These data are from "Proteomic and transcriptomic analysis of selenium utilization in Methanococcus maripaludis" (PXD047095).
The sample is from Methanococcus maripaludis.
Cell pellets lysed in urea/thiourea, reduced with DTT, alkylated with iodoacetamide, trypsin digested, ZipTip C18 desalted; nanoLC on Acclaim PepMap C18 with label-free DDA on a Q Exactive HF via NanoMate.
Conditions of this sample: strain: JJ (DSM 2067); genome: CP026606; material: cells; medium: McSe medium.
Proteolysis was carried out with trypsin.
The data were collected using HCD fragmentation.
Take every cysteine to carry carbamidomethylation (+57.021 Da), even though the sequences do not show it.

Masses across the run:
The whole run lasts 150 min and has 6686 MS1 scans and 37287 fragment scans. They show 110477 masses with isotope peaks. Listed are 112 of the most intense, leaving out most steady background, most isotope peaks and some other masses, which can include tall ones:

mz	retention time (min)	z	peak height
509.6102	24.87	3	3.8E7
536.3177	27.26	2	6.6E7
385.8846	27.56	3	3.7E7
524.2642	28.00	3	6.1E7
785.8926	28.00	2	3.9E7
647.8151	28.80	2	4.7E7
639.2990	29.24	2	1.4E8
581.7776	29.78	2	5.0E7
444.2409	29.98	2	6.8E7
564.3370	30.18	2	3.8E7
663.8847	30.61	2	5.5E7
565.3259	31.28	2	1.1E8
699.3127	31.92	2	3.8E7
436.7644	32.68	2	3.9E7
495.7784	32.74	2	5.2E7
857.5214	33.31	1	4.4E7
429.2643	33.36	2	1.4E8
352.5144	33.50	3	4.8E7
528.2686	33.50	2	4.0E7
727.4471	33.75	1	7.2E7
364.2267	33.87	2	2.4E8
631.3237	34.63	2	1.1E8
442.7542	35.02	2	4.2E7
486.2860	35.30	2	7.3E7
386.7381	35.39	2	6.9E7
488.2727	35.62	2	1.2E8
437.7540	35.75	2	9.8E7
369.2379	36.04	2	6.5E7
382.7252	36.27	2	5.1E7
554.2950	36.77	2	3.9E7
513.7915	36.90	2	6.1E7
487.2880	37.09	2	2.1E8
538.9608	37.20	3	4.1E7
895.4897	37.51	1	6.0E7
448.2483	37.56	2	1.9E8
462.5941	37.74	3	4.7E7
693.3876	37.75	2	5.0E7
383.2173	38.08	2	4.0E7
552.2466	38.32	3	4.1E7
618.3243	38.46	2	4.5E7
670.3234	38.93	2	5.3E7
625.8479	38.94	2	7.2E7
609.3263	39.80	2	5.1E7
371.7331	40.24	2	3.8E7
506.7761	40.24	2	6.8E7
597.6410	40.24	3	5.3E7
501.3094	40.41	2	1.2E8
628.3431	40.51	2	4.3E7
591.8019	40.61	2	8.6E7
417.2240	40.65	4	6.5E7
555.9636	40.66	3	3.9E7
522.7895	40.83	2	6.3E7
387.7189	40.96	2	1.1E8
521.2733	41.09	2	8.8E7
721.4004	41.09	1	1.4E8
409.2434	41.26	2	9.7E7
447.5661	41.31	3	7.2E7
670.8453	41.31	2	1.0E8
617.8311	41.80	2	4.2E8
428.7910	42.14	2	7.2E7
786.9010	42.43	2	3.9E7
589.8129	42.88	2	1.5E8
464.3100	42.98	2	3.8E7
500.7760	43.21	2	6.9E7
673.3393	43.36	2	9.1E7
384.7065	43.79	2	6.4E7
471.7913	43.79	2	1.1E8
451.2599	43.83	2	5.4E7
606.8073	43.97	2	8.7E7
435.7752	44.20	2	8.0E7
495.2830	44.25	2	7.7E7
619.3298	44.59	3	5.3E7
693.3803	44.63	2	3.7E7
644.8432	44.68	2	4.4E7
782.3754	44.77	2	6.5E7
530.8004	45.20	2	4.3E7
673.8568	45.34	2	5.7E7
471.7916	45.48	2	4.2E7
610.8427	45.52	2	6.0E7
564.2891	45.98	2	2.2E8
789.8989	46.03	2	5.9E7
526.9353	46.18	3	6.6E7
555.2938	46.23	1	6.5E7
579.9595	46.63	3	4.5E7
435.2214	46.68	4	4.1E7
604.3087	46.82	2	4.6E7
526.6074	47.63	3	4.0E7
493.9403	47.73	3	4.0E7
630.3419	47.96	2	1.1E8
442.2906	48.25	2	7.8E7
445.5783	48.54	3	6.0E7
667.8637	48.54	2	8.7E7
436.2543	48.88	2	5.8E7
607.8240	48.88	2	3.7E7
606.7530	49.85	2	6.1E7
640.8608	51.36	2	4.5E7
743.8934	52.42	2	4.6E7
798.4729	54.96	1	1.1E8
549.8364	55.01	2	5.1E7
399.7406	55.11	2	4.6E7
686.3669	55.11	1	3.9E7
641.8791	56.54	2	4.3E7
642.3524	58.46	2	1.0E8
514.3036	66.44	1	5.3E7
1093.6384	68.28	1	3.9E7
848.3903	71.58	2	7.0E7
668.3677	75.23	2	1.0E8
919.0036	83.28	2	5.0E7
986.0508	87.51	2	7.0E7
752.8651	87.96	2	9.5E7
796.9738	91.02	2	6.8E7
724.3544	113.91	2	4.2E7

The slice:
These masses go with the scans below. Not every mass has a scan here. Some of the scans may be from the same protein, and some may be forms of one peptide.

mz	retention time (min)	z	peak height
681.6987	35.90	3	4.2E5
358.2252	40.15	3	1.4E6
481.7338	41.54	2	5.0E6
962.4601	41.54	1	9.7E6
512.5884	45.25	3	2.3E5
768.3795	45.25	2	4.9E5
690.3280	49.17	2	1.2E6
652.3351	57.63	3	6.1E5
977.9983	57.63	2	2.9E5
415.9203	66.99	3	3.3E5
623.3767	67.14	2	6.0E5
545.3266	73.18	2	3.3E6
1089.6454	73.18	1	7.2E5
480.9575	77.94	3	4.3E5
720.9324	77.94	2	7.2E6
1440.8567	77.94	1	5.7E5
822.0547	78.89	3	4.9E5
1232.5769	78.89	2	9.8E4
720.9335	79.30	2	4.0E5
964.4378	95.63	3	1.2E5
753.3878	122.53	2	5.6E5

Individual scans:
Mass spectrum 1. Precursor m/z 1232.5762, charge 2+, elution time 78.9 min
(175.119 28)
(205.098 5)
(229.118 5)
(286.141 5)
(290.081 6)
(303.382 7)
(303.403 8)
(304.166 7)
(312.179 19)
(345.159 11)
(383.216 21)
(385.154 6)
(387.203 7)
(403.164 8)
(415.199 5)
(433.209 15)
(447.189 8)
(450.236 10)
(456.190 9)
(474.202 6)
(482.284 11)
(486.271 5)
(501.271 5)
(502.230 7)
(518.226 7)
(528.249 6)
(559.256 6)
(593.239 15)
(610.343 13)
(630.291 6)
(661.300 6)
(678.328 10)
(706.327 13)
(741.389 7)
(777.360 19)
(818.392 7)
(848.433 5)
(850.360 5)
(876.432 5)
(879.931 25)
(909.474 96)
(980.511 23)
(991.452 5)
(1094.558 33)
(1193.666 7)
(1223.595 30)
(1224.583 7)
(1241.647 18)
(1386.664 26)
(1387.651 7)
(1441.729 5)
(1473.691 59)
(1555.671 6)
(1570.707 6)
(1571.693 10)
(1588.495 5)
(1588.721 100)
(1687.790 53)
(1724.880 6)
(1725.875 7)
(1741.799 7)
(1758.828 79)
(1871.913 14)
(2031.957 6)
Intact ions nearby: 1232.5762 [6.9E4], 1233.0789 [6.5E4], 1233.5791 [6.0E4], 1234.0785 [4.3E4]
Interpreted peaks: y1 at 175.119 | y2 at 312.179 | y3 at 383.216 | y4 at 482.284 | y5 at 610.343 | y6 at 741.389 | y8 at 909.474 | y9 at 980.511 | y10 at 1094.558 | y11 at 1223.595 | y12 at 1386.664 | y13 at 1473.691 | y14 at 1588.721 | y15 at 1687.790 | y16 at 1758.828 | y17 at 1871.913 | y18 at 2031.957 | b2 at 205.098 | b3 at 304.166 | b4 at 433.209 | b5 at 593.239 | b6 at 706.327 | b7 at 777.360 | b8 at 876.432 | b9 at 991.452 | b14 at 1555.671 | y14-H2O at 1570.707 | y14-NH3 at 1571.693 | y16-NH3 at 1741.799 | b4-H2O at 415.199 | a6 at 678.328 | a8 at 848.433 | int VE at 229.118 | int GVE at 286.141 | int EC at 290.081 | int CIA at 345.159 | int ECI-H2O at 385.154 | int ECI at 403.164 | int ECIA at 474.202 | int VECI at 502.230
Candidate: FGVECIAVDSYENAPAMQVAHR [99%]

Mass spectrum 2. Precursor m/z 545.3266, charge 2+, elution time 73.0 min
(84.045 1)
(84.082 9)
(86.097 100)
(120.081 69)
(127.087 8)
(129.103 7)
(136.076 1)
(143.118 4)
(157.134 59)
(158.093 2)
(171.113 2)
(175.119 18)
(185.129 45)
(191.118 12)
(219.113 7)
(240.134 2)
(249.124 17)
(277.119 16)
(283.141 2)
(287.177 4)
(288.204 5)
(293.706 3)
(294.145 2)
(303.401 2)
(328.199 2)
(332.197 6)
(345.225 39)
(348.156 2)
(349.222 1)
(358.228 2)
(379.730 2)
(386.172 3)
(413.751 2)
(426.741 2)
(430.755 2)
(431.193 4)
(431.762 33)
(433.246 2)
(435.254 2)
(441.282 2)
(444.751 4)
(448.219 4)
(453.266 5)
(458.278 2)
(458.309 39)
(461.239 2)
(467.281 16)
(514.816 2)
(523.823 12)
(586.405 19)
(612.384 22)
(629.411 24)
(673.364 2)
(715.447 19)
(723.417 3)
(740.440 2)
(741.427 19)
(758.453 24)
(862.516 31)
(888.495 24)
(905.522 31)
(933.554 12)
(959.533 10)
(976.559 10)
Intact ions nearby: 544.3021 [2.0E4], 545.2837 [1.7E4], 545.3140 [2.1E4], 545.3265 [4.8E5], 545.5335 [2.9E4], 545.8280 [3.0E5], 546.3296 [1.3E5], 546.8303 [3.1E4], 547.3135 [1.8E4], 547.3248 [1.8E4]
Interpreted peaks: y1 at 175.119 | y2 at 288.204 | y3 at 345.225 | y4 at 458.309 | y5 at 629.411 | y6 at 758.453 | y6++ at 379.730 | y7 at 905.522 | y7++ at 453.266 | y8 at 976.559 | b2 at 185.129 | b3 at 332.197 | b4 at 461.239 | y1-NH3 at 158.093 | y3-NH3 at 328.199 | y4-NH3 at 441.282 | y5-NH3 at 612.384 | y6-H2O at 740.440 | y6-NH3 at 741.427 | y7-NH3 at 888.495 | y7-NH3++ at 444.751 | y8-NH3 at 959.533 | a2 at 157.134 | a4 at 433.246 | int LG-CO at 143.118 | int LG at 171.113 | int AF-CO at 191.118 | int AF at 219.113 | int FE-CO at 249.124 | int FE at 277.119 | int AFE at 348.156 | int FEK[Carbamyl] at 448.219 | immonium E-H2O at 84.045 | immonium L/I at 86.097 | immonium F at 120.081
Candidate: LAFEK[Carbamyl]LGLR [90%]

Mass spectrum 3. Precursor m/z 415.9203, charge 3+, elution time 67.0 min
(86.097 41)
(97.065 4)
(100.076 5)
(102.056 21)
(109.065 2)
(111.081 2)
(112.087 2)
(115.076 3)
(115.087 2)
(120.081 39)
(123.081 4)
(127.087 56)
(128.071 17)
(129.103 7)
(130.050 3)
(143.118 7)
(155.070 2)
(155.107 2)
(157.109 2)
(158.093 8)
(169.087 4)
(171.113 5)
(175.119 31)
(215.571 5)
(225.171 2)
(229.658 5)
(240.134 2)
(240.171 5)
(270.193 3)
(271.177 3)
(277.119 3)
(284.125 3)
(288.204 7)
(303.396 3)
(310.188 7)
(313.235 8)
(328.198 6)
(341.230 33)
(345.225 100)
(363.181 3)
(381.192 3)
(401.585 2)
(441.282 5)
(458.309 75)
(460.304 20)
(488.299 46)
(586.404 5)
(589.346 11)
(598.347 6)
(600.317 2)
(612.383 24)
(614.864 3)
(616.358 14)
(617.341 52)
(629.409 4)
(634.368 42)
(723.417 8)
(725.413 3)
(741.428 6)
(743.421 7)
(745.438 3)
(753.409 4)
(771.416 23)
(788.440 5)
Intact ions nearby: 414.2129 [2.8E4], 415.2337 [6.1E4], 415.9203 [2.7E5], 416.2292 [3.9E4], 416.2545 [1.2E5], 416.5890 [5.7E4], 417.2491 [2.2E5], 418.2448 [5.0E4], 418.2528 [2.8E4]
Against scan 2, this peptide measures about 156.10 Da heavier. The peaks in common include that scan's y1, y2, y3, y4 and y5. Shifted by that mass: scan 2's b2 to 341.230 (b3 here), b3 to 488.299 (b4 here), b4 to 617.341 (b5 here).
Interpreted peaks: y1 at 175.119 | y2 at 288.204 | y3 at 345.225 | y4 at 458.309 | y4++ at 229.658 | y5 at 629.409 | b2 at 270.193 | b3 at 341.230 | b4 at 488.299 | b5 at 617.341 | b6 at 788.440 | y1-H2O at 157.109 | y1-NH3 at 158.093 | y2-NH3 at 271.177 | y3-NH3 at 328.198 | y4-NH3 at 441.282 | y5-NH3 at 612.383 | y6-NH3 at 741.428 | b2-NH3++ at 127.087 | b5-NH3 at 600.317 | b6-NH3 at 771.416 | a3 at 313.235 | a4 at 460.304 | a5 at 589.346 | int LG-CO at 143.118 | int LG at 171.113 | int FE at 277.119 | immonium L/I at 86.097 | immonium E at 102.056 | immonium R-NH3 at 112.087 | immonium F at 120.081
Candidate: RLAFEK[Carbamyl]LGLR [90%]

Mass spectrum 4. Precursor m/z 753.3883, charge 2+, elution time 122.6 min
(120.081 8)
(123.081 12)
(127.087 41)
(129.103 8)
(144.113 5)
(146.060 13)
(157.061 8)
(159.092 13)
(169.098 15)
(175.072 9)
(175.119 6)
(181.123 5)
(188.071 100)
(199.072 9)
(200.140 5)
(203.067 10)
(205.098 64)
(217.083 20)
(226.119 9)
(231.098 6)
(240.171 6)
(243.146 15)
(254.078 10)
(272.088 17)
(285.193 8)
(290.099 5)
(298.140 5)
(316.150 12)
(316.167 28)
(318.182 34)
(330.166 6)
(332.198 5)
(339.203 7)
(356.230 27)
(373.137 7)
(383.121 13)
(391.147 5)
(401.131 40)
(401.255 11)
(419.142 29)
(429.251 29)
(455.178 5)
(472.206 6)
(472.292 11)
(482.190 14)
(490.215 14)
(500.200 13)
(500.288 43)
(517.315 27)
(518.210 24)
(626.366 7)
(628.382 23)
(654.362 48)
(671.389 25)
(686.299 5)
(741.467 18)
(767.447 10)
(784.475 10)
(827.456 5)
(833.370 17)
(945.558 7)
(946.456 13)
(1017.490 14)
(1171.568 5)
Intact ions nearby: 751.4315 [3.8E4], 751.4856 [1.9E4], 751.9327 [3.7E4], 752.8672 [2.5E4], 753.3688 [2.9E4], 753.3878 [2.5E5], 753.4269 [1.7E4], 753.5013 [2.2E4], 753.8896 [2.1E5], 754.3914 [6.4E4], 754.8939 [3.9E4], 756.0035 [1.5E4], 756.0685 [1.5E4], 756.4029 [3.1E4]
Interpreted peaks: y1 at 205.098 | y2 at 318.182 | b2 at 203.067 | b3 at 290.099 | b4 at 419.142 | b5 at 518.210 | b7 at 686.299 | b8 at 833.370 | b9 at 946.456 | b10 at 1017.490 | b3-H2O at 272.088 | b4-H2O at 401.131 | b5-H2O at 500.200 | b11-NH3 at 1171.568 | a2 at 175.072 | a4 at 391.147 | a5 at 490.215 | int SEV-H2O at 298.140 | int SEV at 316.150 | int PAF at 316.167 | int AFL at 332.198 | int LAK[Carbamyl] at 356.230 | int PAFL at 429.251 | int PAFLA at 500.288 | int PAFLAK[Carbamyl] at 671.389 | immonium F at 120.081 | immonium W at 159.092
Candidate: DSSEVPAFLAK[Carbamyl]IW [90%]

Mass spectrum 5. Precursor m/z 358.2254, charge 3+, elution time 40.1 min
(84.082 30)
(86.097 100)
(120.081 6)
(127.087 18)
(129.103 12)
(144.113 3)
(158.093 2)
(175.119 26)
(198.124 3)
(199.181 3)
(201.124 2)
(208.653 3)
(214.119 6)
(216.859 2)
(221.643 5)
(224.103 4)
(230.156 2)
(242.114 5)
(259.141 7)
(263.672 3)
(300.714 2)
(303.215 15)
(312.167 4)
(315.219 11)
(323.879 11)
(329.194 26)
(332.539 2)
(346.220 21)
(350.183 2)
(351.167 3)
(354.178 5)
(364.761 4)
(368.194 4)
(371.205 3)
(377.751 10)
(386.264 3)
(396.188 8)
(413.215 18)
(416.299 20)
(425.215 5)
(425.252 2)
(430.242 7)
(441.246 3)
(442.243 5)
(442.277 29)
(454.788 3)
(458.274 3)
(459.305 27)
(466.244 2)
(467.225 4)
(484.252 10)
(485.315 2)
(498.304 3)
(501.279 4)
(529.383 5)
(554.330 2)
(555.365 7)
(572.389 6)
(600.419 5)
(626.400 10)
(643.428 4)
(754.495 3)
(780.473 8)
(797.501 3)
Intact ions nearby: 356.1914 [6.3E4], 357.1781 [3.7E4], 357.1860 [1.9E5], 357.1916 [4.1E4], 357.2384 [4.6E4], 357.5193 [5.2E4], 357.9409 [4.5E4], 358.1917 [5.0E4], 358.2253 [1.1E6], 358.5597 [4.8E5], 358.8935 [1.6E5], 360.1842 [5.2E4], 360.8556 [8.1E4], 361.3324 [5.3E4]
Interpreted peaks: no assignments
Candidate: not identified

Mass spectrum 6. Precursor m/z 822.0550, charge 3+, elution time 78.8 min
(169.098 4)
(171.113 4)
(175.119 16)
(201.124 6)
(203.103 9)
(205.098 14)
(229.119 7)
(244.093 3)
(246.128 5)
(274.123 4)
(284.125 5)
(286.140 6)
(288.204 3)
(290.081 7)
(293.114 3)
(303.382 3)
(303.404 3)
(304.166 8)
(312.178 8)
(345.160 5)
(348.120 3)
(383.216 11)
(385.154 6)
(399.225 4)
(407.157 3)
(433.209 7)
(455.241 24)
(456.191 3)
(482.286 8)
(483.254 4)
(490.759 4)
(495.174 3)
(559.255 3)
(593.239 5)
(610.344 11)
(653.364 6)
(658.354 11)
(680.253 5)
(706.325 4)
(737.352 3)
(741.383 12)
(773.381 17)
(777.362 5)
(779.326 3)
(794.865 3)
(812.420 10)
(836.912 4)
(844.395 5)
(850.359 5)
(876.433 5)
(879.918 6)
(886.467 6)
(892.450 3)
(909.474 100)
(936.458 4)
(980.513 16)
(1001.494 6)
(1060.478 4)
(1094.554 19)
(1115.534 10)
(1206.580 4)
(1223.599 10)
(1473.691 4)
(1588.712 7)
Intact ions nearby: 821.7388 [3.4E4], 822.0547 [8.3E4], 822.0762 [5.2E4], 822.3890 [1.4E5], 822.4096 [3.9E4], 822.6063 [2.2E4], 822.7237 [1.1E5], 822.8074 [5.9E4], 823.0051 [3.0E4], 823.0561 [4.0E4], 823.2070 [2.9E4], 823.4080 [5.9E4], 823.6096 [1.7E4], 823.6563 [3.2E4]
Same neutral mass as scan 1, at another charge and at about the same time. Shared peaks include that scan's y5, y6, y8, y9, y10, y11, y13 and y14.
Interpreted peaks: y1 at 175.119 | y2 at 312.178 | y3 at 383.216 | y4 at 482.286 | y5 at 610.344 | y6 at 741.383 | y7 at 812.420 | y8 at 909.474 | y8++ at 455.241 | y9 at 980.513 | y9++ at 490.759 | y10 at 1094.554 | y11 at 1223.599 | y13 at 1473.691 | y13++ at 737.352 | y14 at 1588.712 | y14++ at 794.865 | y15++ at 844.395 | y16++ at 879.918 | y17++ at 936.458 | b2 at 205.098 | b3 at 304.166 | b4 at 433.209 | b5 at 593.239 | b6 at 706.325 | b7 at 777.362 | b8 at 876.433 | y8-NH3 at 892.450 | y11-NH3 at 1206.580 | b10-H2O at 1060.478 | int AP at 169.098 | int AV at 171.113 | int VE-CO at 201.124 | int VE at 229.119 | int EN at 244.093 | int CI-CO at 246.128 | int CI at 274.123 | int GVE at 286.140 | int EC at 290.081 | int YE at 293.114 | int CIA at 345.160 | int IAVD at 399.225 | int YEN at 407.157 | int DSYE at 495.174
Candidate: FGVECIAVDSYENAPAMQVAHR [99%]

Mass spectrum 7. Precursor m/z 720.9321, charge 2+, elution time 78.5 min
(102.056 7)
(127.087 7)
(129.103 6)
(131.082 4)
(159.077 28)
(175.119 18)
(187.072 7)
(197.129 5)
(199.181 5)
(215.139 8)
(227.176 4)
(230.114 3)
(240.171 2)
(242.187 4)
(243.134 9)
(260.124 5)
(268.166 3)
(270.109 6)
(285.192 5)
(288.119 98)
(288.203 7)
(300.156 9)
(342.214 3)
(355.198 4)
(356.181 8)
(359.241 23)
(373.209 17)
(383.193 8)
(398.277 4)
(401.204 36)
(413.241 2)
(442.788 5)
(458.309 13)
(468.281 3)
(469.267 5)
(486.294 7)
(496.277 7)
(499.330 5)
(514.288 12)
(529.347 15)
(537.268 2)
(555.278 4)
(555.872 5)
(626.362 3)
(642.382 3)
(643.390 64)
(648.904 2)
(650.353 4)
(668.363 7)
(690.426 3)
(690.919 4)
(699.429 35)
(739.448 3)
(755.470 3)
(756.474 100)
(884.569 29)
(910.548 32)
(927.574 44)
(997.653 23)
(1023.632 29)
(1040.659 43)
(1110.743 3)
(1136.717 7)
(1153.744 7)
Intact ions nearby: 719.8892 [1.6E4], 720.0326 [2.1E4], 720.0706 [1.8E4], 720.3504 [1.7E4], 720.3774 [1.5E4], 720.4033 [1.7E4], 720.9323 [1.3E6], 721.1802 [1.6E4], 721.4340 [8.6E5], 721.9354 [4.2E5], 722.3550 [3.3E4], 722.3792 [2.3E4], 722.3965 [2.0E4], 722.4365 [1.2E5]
Interpreted peaks: y1 at 175.119 | y2 at 288.203 | y3 at 359.241 | y4 at 458.309 | y5 at 529.347 | y6 at 643.390 | y7 at 756.474 | y8 at 927.574 | y9 at 1040.659 | y10 at 1153.744 | b2 at 159.077 | b3 at 288.119 | b4 at 401.204 | b5 at 514.288 | y3-NH3 at 342.214 | y6-NH3 at 626.362 | y7-NH3 at 739.448 | y8-NH3 at 910.548 | y9-NH3 at 1023.632 | y10-NH3 at 1136.717 | b3-H2O at 270.109 | b4-H2O at 383.193 | b5-H2O at 496.277 | b6-NH3 at 668.363 | a2 at 131.082 | a3 at 260.124 | a4 at 373.209 | a5 at 486.294 | int GE at 187.072 | int IL-CO at 199.181 | int EI-CO at 215.139 | int IL at 227.176 | int EI at 243.134 | int LK[Carbamyl] at 285.192 | int GEI at 300.156 | int ILK[Carbamyl] at 398.277 | int GEIL at 413.241 | immonium E at 102.056
Candidate: TGEILK[Carbamyl]LNAVALR [90%]

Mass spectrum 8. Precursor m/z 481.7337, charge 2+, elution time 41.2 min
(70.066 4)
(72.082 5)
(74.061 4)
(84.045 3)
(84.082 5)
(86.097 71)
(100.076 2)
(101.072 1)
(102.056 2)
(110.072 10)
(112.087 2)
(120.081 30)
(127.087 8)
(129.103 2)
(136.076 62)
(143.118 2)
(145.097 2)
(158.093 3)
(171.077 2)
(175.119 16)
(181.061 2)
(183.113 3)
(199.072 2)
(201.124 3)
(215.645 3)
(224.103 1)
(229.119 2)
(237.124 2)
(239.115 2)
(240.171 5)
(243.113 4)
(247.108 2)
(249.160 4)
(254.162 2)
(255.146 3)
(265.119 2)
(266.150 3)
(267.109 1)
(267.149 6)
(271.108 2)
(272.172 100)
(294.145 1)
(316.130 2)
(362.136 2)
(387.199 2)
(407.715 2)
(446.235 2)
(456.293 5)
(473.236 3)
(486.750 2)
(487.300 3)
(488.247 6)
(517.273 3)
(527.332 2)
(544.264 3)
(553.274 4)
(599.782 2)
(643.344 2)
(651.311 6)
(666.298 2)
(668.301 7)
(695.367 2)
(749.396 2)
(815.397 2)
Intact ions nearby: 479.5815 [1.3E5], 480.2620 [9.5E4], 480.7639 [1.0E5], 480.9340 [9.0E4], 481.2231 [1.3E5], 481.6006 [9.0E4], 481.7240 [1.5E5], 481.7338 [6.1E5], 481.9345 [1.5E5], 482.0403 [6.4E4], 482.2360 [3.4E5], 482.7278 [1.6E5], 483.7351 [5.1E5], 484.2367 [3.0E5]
Interpreted peaks: y1 at 175.119 | y2 at 272.172 | y3 at 387.199 | y4 at 488.247 | y5 at 651.311 | b2 at 199.072 | y1-NH3 at 158.093 | y2-H2O at 254.162 | y2-NH3 at 255.146 | b2-H2O at 181.061 | b3-H2O at 294.145 | a1 at 84.045 | a2 at 171.077 | int SL-H2O at 183.113 | int SL at 201.124 | int YT-CO at 237.124 | int YT-H2O at 247.108 | int YT at 265.119 | immonium P at 70.066 | immonium T at 74.061 | immonium L/I at 86.097 | immonium Q at 101.072 | immonium R-NH3 at 112.087 | immonium Y at 136.076
Candidate: [Gln->pyro-Glu]-QSLYTDPR [99%]

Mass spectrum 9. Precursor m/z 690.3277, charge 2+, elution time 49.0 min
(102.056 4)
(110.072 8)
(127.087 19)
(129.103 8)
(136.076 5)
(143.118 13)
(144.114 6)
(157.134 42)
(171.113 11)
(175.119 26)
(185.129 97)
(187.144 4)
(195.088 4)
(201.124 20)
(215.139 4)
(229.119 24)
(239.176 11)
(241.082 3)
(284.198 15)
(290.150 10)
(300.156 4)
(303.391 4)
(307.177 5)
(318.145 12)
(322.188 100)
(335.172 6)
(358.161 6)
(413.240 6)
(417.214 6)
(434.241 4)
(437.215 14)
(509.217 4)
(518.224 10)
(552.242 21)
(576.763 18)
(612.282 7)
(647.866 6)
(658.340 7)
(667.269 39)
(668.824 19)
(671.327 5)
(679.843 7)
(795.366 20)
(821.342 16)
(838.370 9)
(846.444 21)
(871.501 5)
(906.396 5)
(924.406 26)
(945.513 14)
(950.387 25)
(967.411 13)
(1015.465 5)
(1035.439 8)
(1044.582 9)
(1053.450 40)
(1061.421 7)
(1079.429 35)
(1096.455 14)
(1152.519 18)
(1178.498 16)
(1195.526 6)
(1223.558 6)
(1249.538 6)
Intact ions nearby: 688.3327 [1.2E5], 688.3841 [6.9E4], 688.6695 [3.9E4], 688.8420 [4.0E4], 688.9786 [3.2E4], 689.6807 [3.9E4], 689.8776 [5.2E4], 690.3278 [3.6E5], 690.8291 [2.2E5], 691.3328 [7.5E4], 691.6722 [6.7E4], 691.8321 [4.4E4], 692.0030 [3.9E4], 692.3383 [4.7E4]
Interpreted peaks: y1 at 175.119 | y2 at 322.188 | y3 at 437.215 | y4 at 552.242 | y5 at 667.269 | y6 at 838.370 | y7 at 967.411 | y8 at 1096.455 | y9 at 1195.526 | b2 at 185.129 | b3 at 284.198 | b4 at 413.240 | y6-NH3 at 821.342 | y7-NH3 at 950.387 | y8-NH3 at 1079.429 | y9-NH3 at 1178.498 | y10-NH3 at 1249.538 | a2 at 157.134 | int AV-CO at 143.118 | int AV at 171.113 | int VE-CO at 201.124 | int VE at 229.119 | int AVE at 300.156 | int VEE at 358.161 | immonium E at 102.056
Candidate: LAVEEK[Carbamyl]DDDFR [75%] or [Carbamyl]-LAVEEKDDDFR [10%]
Positional isomers that this scan does not fully resolve.

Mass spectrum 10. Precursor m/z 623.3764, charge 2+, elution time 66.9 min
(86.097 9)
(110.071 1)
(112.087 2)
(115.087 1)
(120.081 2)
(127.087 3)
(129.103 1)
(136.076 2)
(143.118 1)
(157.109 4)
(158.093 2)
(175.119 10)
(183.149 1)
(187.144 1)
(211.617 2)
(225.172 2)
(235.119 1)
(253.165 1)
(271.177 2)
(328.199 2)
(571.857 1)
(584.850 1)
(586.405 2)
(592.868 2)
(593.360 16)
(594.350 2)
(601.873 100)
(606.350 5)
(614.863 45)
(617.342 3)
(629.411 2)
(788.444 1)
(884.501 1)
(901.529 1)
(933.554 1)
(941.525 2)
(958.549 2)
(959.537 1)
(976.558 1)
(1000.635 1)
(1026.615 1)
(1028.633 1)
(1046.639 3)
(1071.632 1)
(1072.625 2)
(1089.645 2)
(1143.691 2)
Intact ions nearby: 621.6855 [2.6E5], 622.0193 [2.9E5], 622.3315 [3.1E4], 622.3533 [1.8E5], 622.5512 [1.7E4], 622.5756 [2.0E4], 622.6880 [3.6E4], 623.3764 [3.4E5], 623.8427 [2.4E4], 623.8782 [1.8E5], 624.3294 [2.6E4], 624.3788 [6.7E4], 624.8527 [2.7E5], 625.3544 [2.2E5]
Same neutral mass as scan 3, in a different charge state and at about the same time. The peaks in common include that scan's b5, b6, y1 and y5.
Interpreted peaks: y1 at 175.119 | y5 at 629.411 | y8 at 976.558 | y9 at 1089.645 | b5 at 617.342 | b6 at 788.444 | b7 at 901.529 | b8 at 958.549 | b9 at 1071.632 | y1-H2O at 157.109 | y1-NH3 at 158.093 | y2-NH3 at 271.177 | y3-NH3 at 328.199 | y8-NH3 at 959.537 | y9-NH3 at 1072.625 | b2-NH3 at 253.165 | b7-NH3 at 884.501 | b8-NH3 at 941.525 | parent-NH3++ at 614.863 | immonium L/I at 86.097 | immonium R-NH3 at 112.087 | immonium F at 120.081
Candidate: RLAFEK[Carbamyl]LGLR [90%]

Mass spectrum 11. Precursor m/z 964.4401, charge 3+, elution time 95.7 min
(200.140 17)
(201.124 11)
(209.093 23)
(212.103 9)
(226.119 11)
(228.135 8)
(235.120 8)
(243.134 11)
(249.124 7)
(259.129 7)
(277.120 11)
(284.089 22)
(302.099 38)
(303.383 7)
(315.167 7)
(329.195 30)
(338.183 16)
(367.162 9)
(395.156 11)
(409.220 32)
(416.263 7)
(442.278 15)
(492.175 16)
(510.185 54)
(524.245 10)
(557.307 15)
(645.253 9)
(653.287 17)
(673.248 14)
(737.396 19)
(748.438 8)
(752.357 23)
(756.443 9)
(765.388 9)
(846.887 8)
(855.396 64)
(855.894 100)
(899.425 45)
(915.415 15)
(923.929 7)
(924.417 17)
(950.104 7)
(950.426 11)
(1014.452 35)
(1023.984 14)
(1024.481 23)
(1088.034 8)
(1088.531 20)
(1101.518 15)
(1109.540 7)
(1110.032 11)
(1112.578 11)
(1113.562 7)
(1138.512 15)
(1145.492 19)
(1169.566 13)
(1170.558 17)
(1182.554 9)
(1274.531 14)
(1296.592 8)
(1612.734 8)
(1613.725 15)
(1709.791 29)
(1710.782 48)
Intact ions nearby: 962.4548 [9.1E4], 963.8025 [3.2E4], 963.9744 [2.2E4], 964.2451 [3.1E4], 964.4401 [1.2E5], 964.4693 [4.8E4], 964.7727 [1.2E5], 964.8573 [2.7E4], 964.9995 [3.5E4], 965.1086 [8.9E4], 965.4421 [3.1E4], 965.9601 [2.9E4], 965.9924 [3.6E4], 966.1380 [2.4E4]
Interpreted peaks: no assignments
Candidate: unassigned

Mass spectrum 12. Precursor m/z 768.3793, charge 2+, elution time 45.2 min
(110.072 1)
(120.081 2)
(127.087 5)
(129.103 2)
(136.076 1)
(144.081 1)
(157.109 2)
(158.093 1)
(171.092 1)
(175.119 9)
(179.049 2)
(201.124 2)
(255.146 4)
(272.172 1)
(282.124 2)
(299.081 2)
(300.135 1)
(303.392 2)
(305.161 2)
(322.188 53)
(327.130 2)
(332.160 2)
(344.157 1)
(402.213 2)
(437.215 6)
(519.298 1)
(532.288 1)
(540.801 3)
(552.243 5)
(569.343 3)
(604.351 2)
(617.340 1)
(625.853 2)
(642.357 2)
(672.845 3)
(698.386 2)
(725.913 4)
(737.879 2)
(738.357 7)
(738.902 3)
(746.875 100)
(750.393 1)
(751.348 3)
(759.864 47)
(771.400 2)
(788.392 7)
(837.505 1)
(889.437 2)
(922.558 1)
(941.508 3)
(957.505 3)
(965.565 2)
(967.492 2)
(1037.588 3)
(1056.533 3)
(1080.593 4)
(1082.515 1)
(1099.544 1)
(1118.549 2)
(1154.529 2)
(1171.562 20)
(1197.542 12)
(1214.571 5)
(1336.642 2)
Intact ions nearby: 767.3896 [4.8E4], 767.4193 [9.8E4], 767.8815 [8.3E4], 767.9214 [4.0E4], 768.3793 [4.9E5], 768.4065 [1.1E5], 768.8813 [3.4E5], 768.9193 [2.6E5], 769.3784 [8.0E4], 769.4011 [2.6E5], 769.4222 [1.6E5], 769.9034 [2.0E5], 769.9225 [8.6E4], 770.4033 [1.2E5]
Interpreted peaks: y1 at 175.119 | y2 at 322.188 | y3 at 437.215 | y4 at 552.243 | b5 at 569.343 | b6 at 698.386 | b9 at 1099.544 | b10 at 1214.571 | y1-H2O at 157.109 | y1-NH3 at 158.093 | y2-NH3 at 305.161 | b8-NH3 at 967.492 | b9-NH3 at 1082.515 | b10-NH3 at 1197.542 | parent-NH3++ at 759.864 | immonium F at 120.081
Candidate: RLAVEEK[Carbamyl]DDDFR [90%]

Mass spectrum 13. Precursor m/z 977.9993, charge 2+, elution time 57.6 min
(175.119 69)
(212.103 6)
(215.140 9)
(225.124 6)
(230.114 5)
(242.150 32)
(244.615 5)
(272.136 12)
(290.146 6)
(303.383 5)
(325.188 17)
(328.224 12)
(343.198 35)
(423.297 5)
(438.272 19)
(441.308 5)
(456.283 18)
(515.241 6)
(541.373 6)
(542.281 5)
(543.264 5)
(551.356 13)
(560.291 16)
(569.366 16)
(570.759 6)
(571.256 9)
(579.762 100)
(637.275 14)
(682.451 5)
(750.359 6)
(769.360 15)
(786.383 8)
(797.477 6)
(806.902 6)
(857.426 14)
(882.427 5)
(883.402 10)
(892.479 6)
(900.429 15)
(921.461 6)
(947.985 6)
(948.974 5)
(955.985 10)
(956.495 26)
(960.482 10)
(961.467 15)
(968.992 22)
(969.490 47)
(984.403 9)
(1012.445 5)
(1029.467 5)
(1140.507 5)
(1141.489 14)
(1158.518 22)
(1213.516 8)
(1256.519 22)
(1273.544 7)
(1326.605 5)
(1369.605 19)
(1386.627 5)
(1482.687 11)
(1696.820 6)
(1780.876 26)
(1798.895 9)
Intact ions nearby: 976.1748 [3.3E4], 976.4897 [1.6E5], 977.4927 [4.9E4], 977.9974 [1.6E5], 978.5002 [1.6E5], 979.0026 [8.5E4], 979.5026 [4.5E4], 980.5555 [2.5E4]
Interpreted peaks: y1 at 175.119 | y2 at 290.146 | y4 at 560.291 | y6 at 786.383 | y7 at 900.429 | y8 at 1029.467 | y8++ at 515.241 | y9 at 1158.518 | y9++ at 579.762 | y10 at 1273.544 | y10++ at 637.275 | y11 at 1386.627 | y12++ at 750.359 | y13++ at 806.902 | y14++ at 857.426 | y15++ at 921.461 | b2 at 242.150 | b3 at 343.198 | b4 at 456.283 | b5 at 569.366 | b6 at 682.451 | b7 at 797.477 | b15 at 1780.876 | y2-H2O at 272.136 | y4-H2O at 542.281 | y4-NH3 at 543.264 | y6-NH3 at 769.360 | y7-H2O at 882.427 | y7-NH3 at 883.402 | y8-NH3 at 1012.445 | y9-H2O at 1140.507 | y9-NH3 at 1141.489 | y9-H2O++ at 570.759 | y10-NH3 at 1256.519 | y11-NH3 at 1369.605 | y12-NH3 at 1482.687 | y14-NH3 at 1696.820 | b2-NH3 at 225.124 | b3-H2O at 325.188 | b4-H2O at 438.272 | b5-H2O at 551.356 | a5 at 541.373 | parent-H2O++ at 968.992 | parent-NH3++ at 969.490 | int NP at 212.103 | int TL at 215.140 | int QT at 230.114 | int TLL at 328.224 | int TLLI at 441.308 | y9-H2O++ isotope at 571.256
Candidate: LQTLLIDEENPENRDR [99%]

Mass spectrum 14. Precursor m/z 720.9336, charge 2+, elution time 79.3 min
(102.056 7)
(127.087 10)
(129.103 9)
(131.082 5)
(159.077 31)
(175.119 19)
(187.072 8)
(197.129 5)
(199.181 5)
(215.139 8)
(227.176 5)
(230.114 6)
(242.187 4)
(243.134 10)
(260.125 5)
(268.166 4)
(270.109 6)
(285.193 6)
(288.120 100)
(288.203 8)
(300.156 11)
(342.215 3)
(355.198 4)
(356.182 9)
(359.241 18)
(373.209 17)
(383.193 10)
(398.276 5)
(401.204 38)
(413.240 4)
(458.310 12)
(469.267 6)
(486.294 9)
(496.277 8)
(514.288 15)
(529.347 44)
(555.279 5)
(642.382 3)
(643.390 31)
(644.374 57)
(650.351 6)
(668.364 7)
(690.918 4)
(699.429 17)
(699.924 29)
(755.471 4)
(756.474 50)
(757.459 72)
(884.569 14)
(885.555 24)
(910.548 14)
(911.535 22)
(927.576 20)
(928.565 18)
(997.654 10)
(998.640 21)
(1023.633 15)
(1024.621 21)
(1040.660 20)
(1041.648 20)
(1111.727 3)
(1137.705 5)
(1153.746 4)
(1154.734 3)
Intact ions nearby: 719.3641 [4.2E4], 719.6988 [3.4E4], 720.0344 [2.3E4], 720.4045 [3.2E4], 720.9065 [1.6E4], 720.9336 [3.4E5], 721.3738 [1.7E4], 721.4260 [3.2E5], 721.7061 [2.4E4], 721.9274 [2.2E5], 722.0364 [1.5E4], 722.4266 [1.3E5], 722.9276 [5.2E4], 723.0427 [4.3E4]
Same precursor as scan 7. Recurring here: scan 7's y3, y4, y5, y6, y7, y8, y9 and y10.
Interpreted peaks: y1 at 175.119 | y2 at 288.203 | y3 at 359.241 | y4 at 458.310 | y5 at 529.347 | y6 at 643.390 | y7 at 756.474 | y8 at 927.576 | y9 at 1040.660 | y10 at 1153.746 | b2 at 159.077 | b3 at 288.120 | b4 at 401.204 | b5 at 514.288 | y3-NH3 at 342.215 | y8-NH3 at 910.548 | y9-NH3 at 1023.633 | b3-H2O at 270.109 | b4-H2O at 383.193 | b5-H2O at 496.277 | b6-NH3 at 668.364 | a2 at 131.082 | a3 at 260.125 | a4 at 373.209 | a5 at 486.294 | int GE at 187.072 | int IL-CO at 199.181 | int EI-CO at 215.139 | int IL at 227.176 | int EI at 243.134 | int LK[Carbamyl] at 285.193 | int GEI at 300.156 | int ILK[Carbamyl] at 398.276 | int GEIL at 413.240 | immonium E at 102.056
Candidate: TGEILK[Carbamyl]LNAVALR [90%]

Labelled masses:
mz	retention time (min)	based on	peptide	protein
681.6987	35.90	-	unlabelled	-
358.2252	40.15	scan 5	unlabelled	-
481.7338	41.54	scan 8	[Gln->pyro-Glu]-QSLYTDPR	cdhE
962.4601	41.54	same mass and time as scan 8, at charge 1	[Gln->pyro-Glu]-QSLYTDPR	cdhE
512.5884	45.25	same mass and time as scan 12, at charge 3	RLAVEEK[Carbamyl]DDDFR	cdhE
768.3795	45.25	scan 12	RLAVEEK[Carbamyl]DDDFR	cdhE
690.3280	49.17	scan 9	LAVEEK[Carbamyl]DDDFR (site uncertain)	cdhE
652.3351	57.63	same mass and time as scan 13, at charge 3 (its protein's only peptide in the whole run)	LQTLLIDEENPENRDR	UPF0288 protein H0S71_05675 (A0A7J9NWE6) (rests on one peptide)
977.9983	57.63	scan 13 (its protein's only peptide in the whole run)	LQTLLIDEENPENRDR	UPF0288 protein H0S71_05675 (A0A7J9NWE6) (rests on one peptide)
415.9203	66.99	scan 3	RLAFEK[Carbamyl]LGLR	purT
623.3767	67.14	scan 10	RLAFEK[Carbamyl]LGLR	purT
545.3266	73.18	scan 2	LAFEK[Carbamyl]LGLR	purT
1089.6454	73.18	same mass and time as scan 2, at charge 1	LAFEK[Carbamyl]LGLR	purT
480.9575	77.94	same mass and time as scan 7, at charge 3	TGEILK[Carbamyl]LNAVALR	cdhE
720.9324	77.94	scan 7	TGEILK[Carbamyl]LNAVALR	cdhE
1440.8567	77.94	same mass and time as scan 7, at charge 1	TGEILK[Carbamyl]LNAVALR	cdhE
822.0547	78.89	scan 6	FGVECIAVDSYENAPAMQVAHR	purT
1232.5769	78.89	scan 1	FGVECIAVDSYENAPAMQVAHR	purT
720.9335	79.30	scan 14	TGEILK[Carbamyl]LNAVALR	cdhE
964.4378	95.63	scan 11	unlabelled	-
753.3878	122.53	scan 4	DSSEVPAFLAK[Carbamyl]IW	cdhE

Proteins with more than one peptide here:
- Scans 1, 2, 3, 6 and 10: 3 peptides of Formate-dependent phosphoribosylglycinamide formyltransferase (purT, A6VIB2). These scans cover residues 32-53 and 117-126 of its 388 residues.
- Scans 4, 7, 8, 9, 12 and 14: 5 peptides of Acetyl-CoA decarbonylase/synthase complex subunit gamma (cdhE, A0A8T4CM03). These scans cover residues 122-134, 253-264, 322-329 and 445-457 of its 457 residues.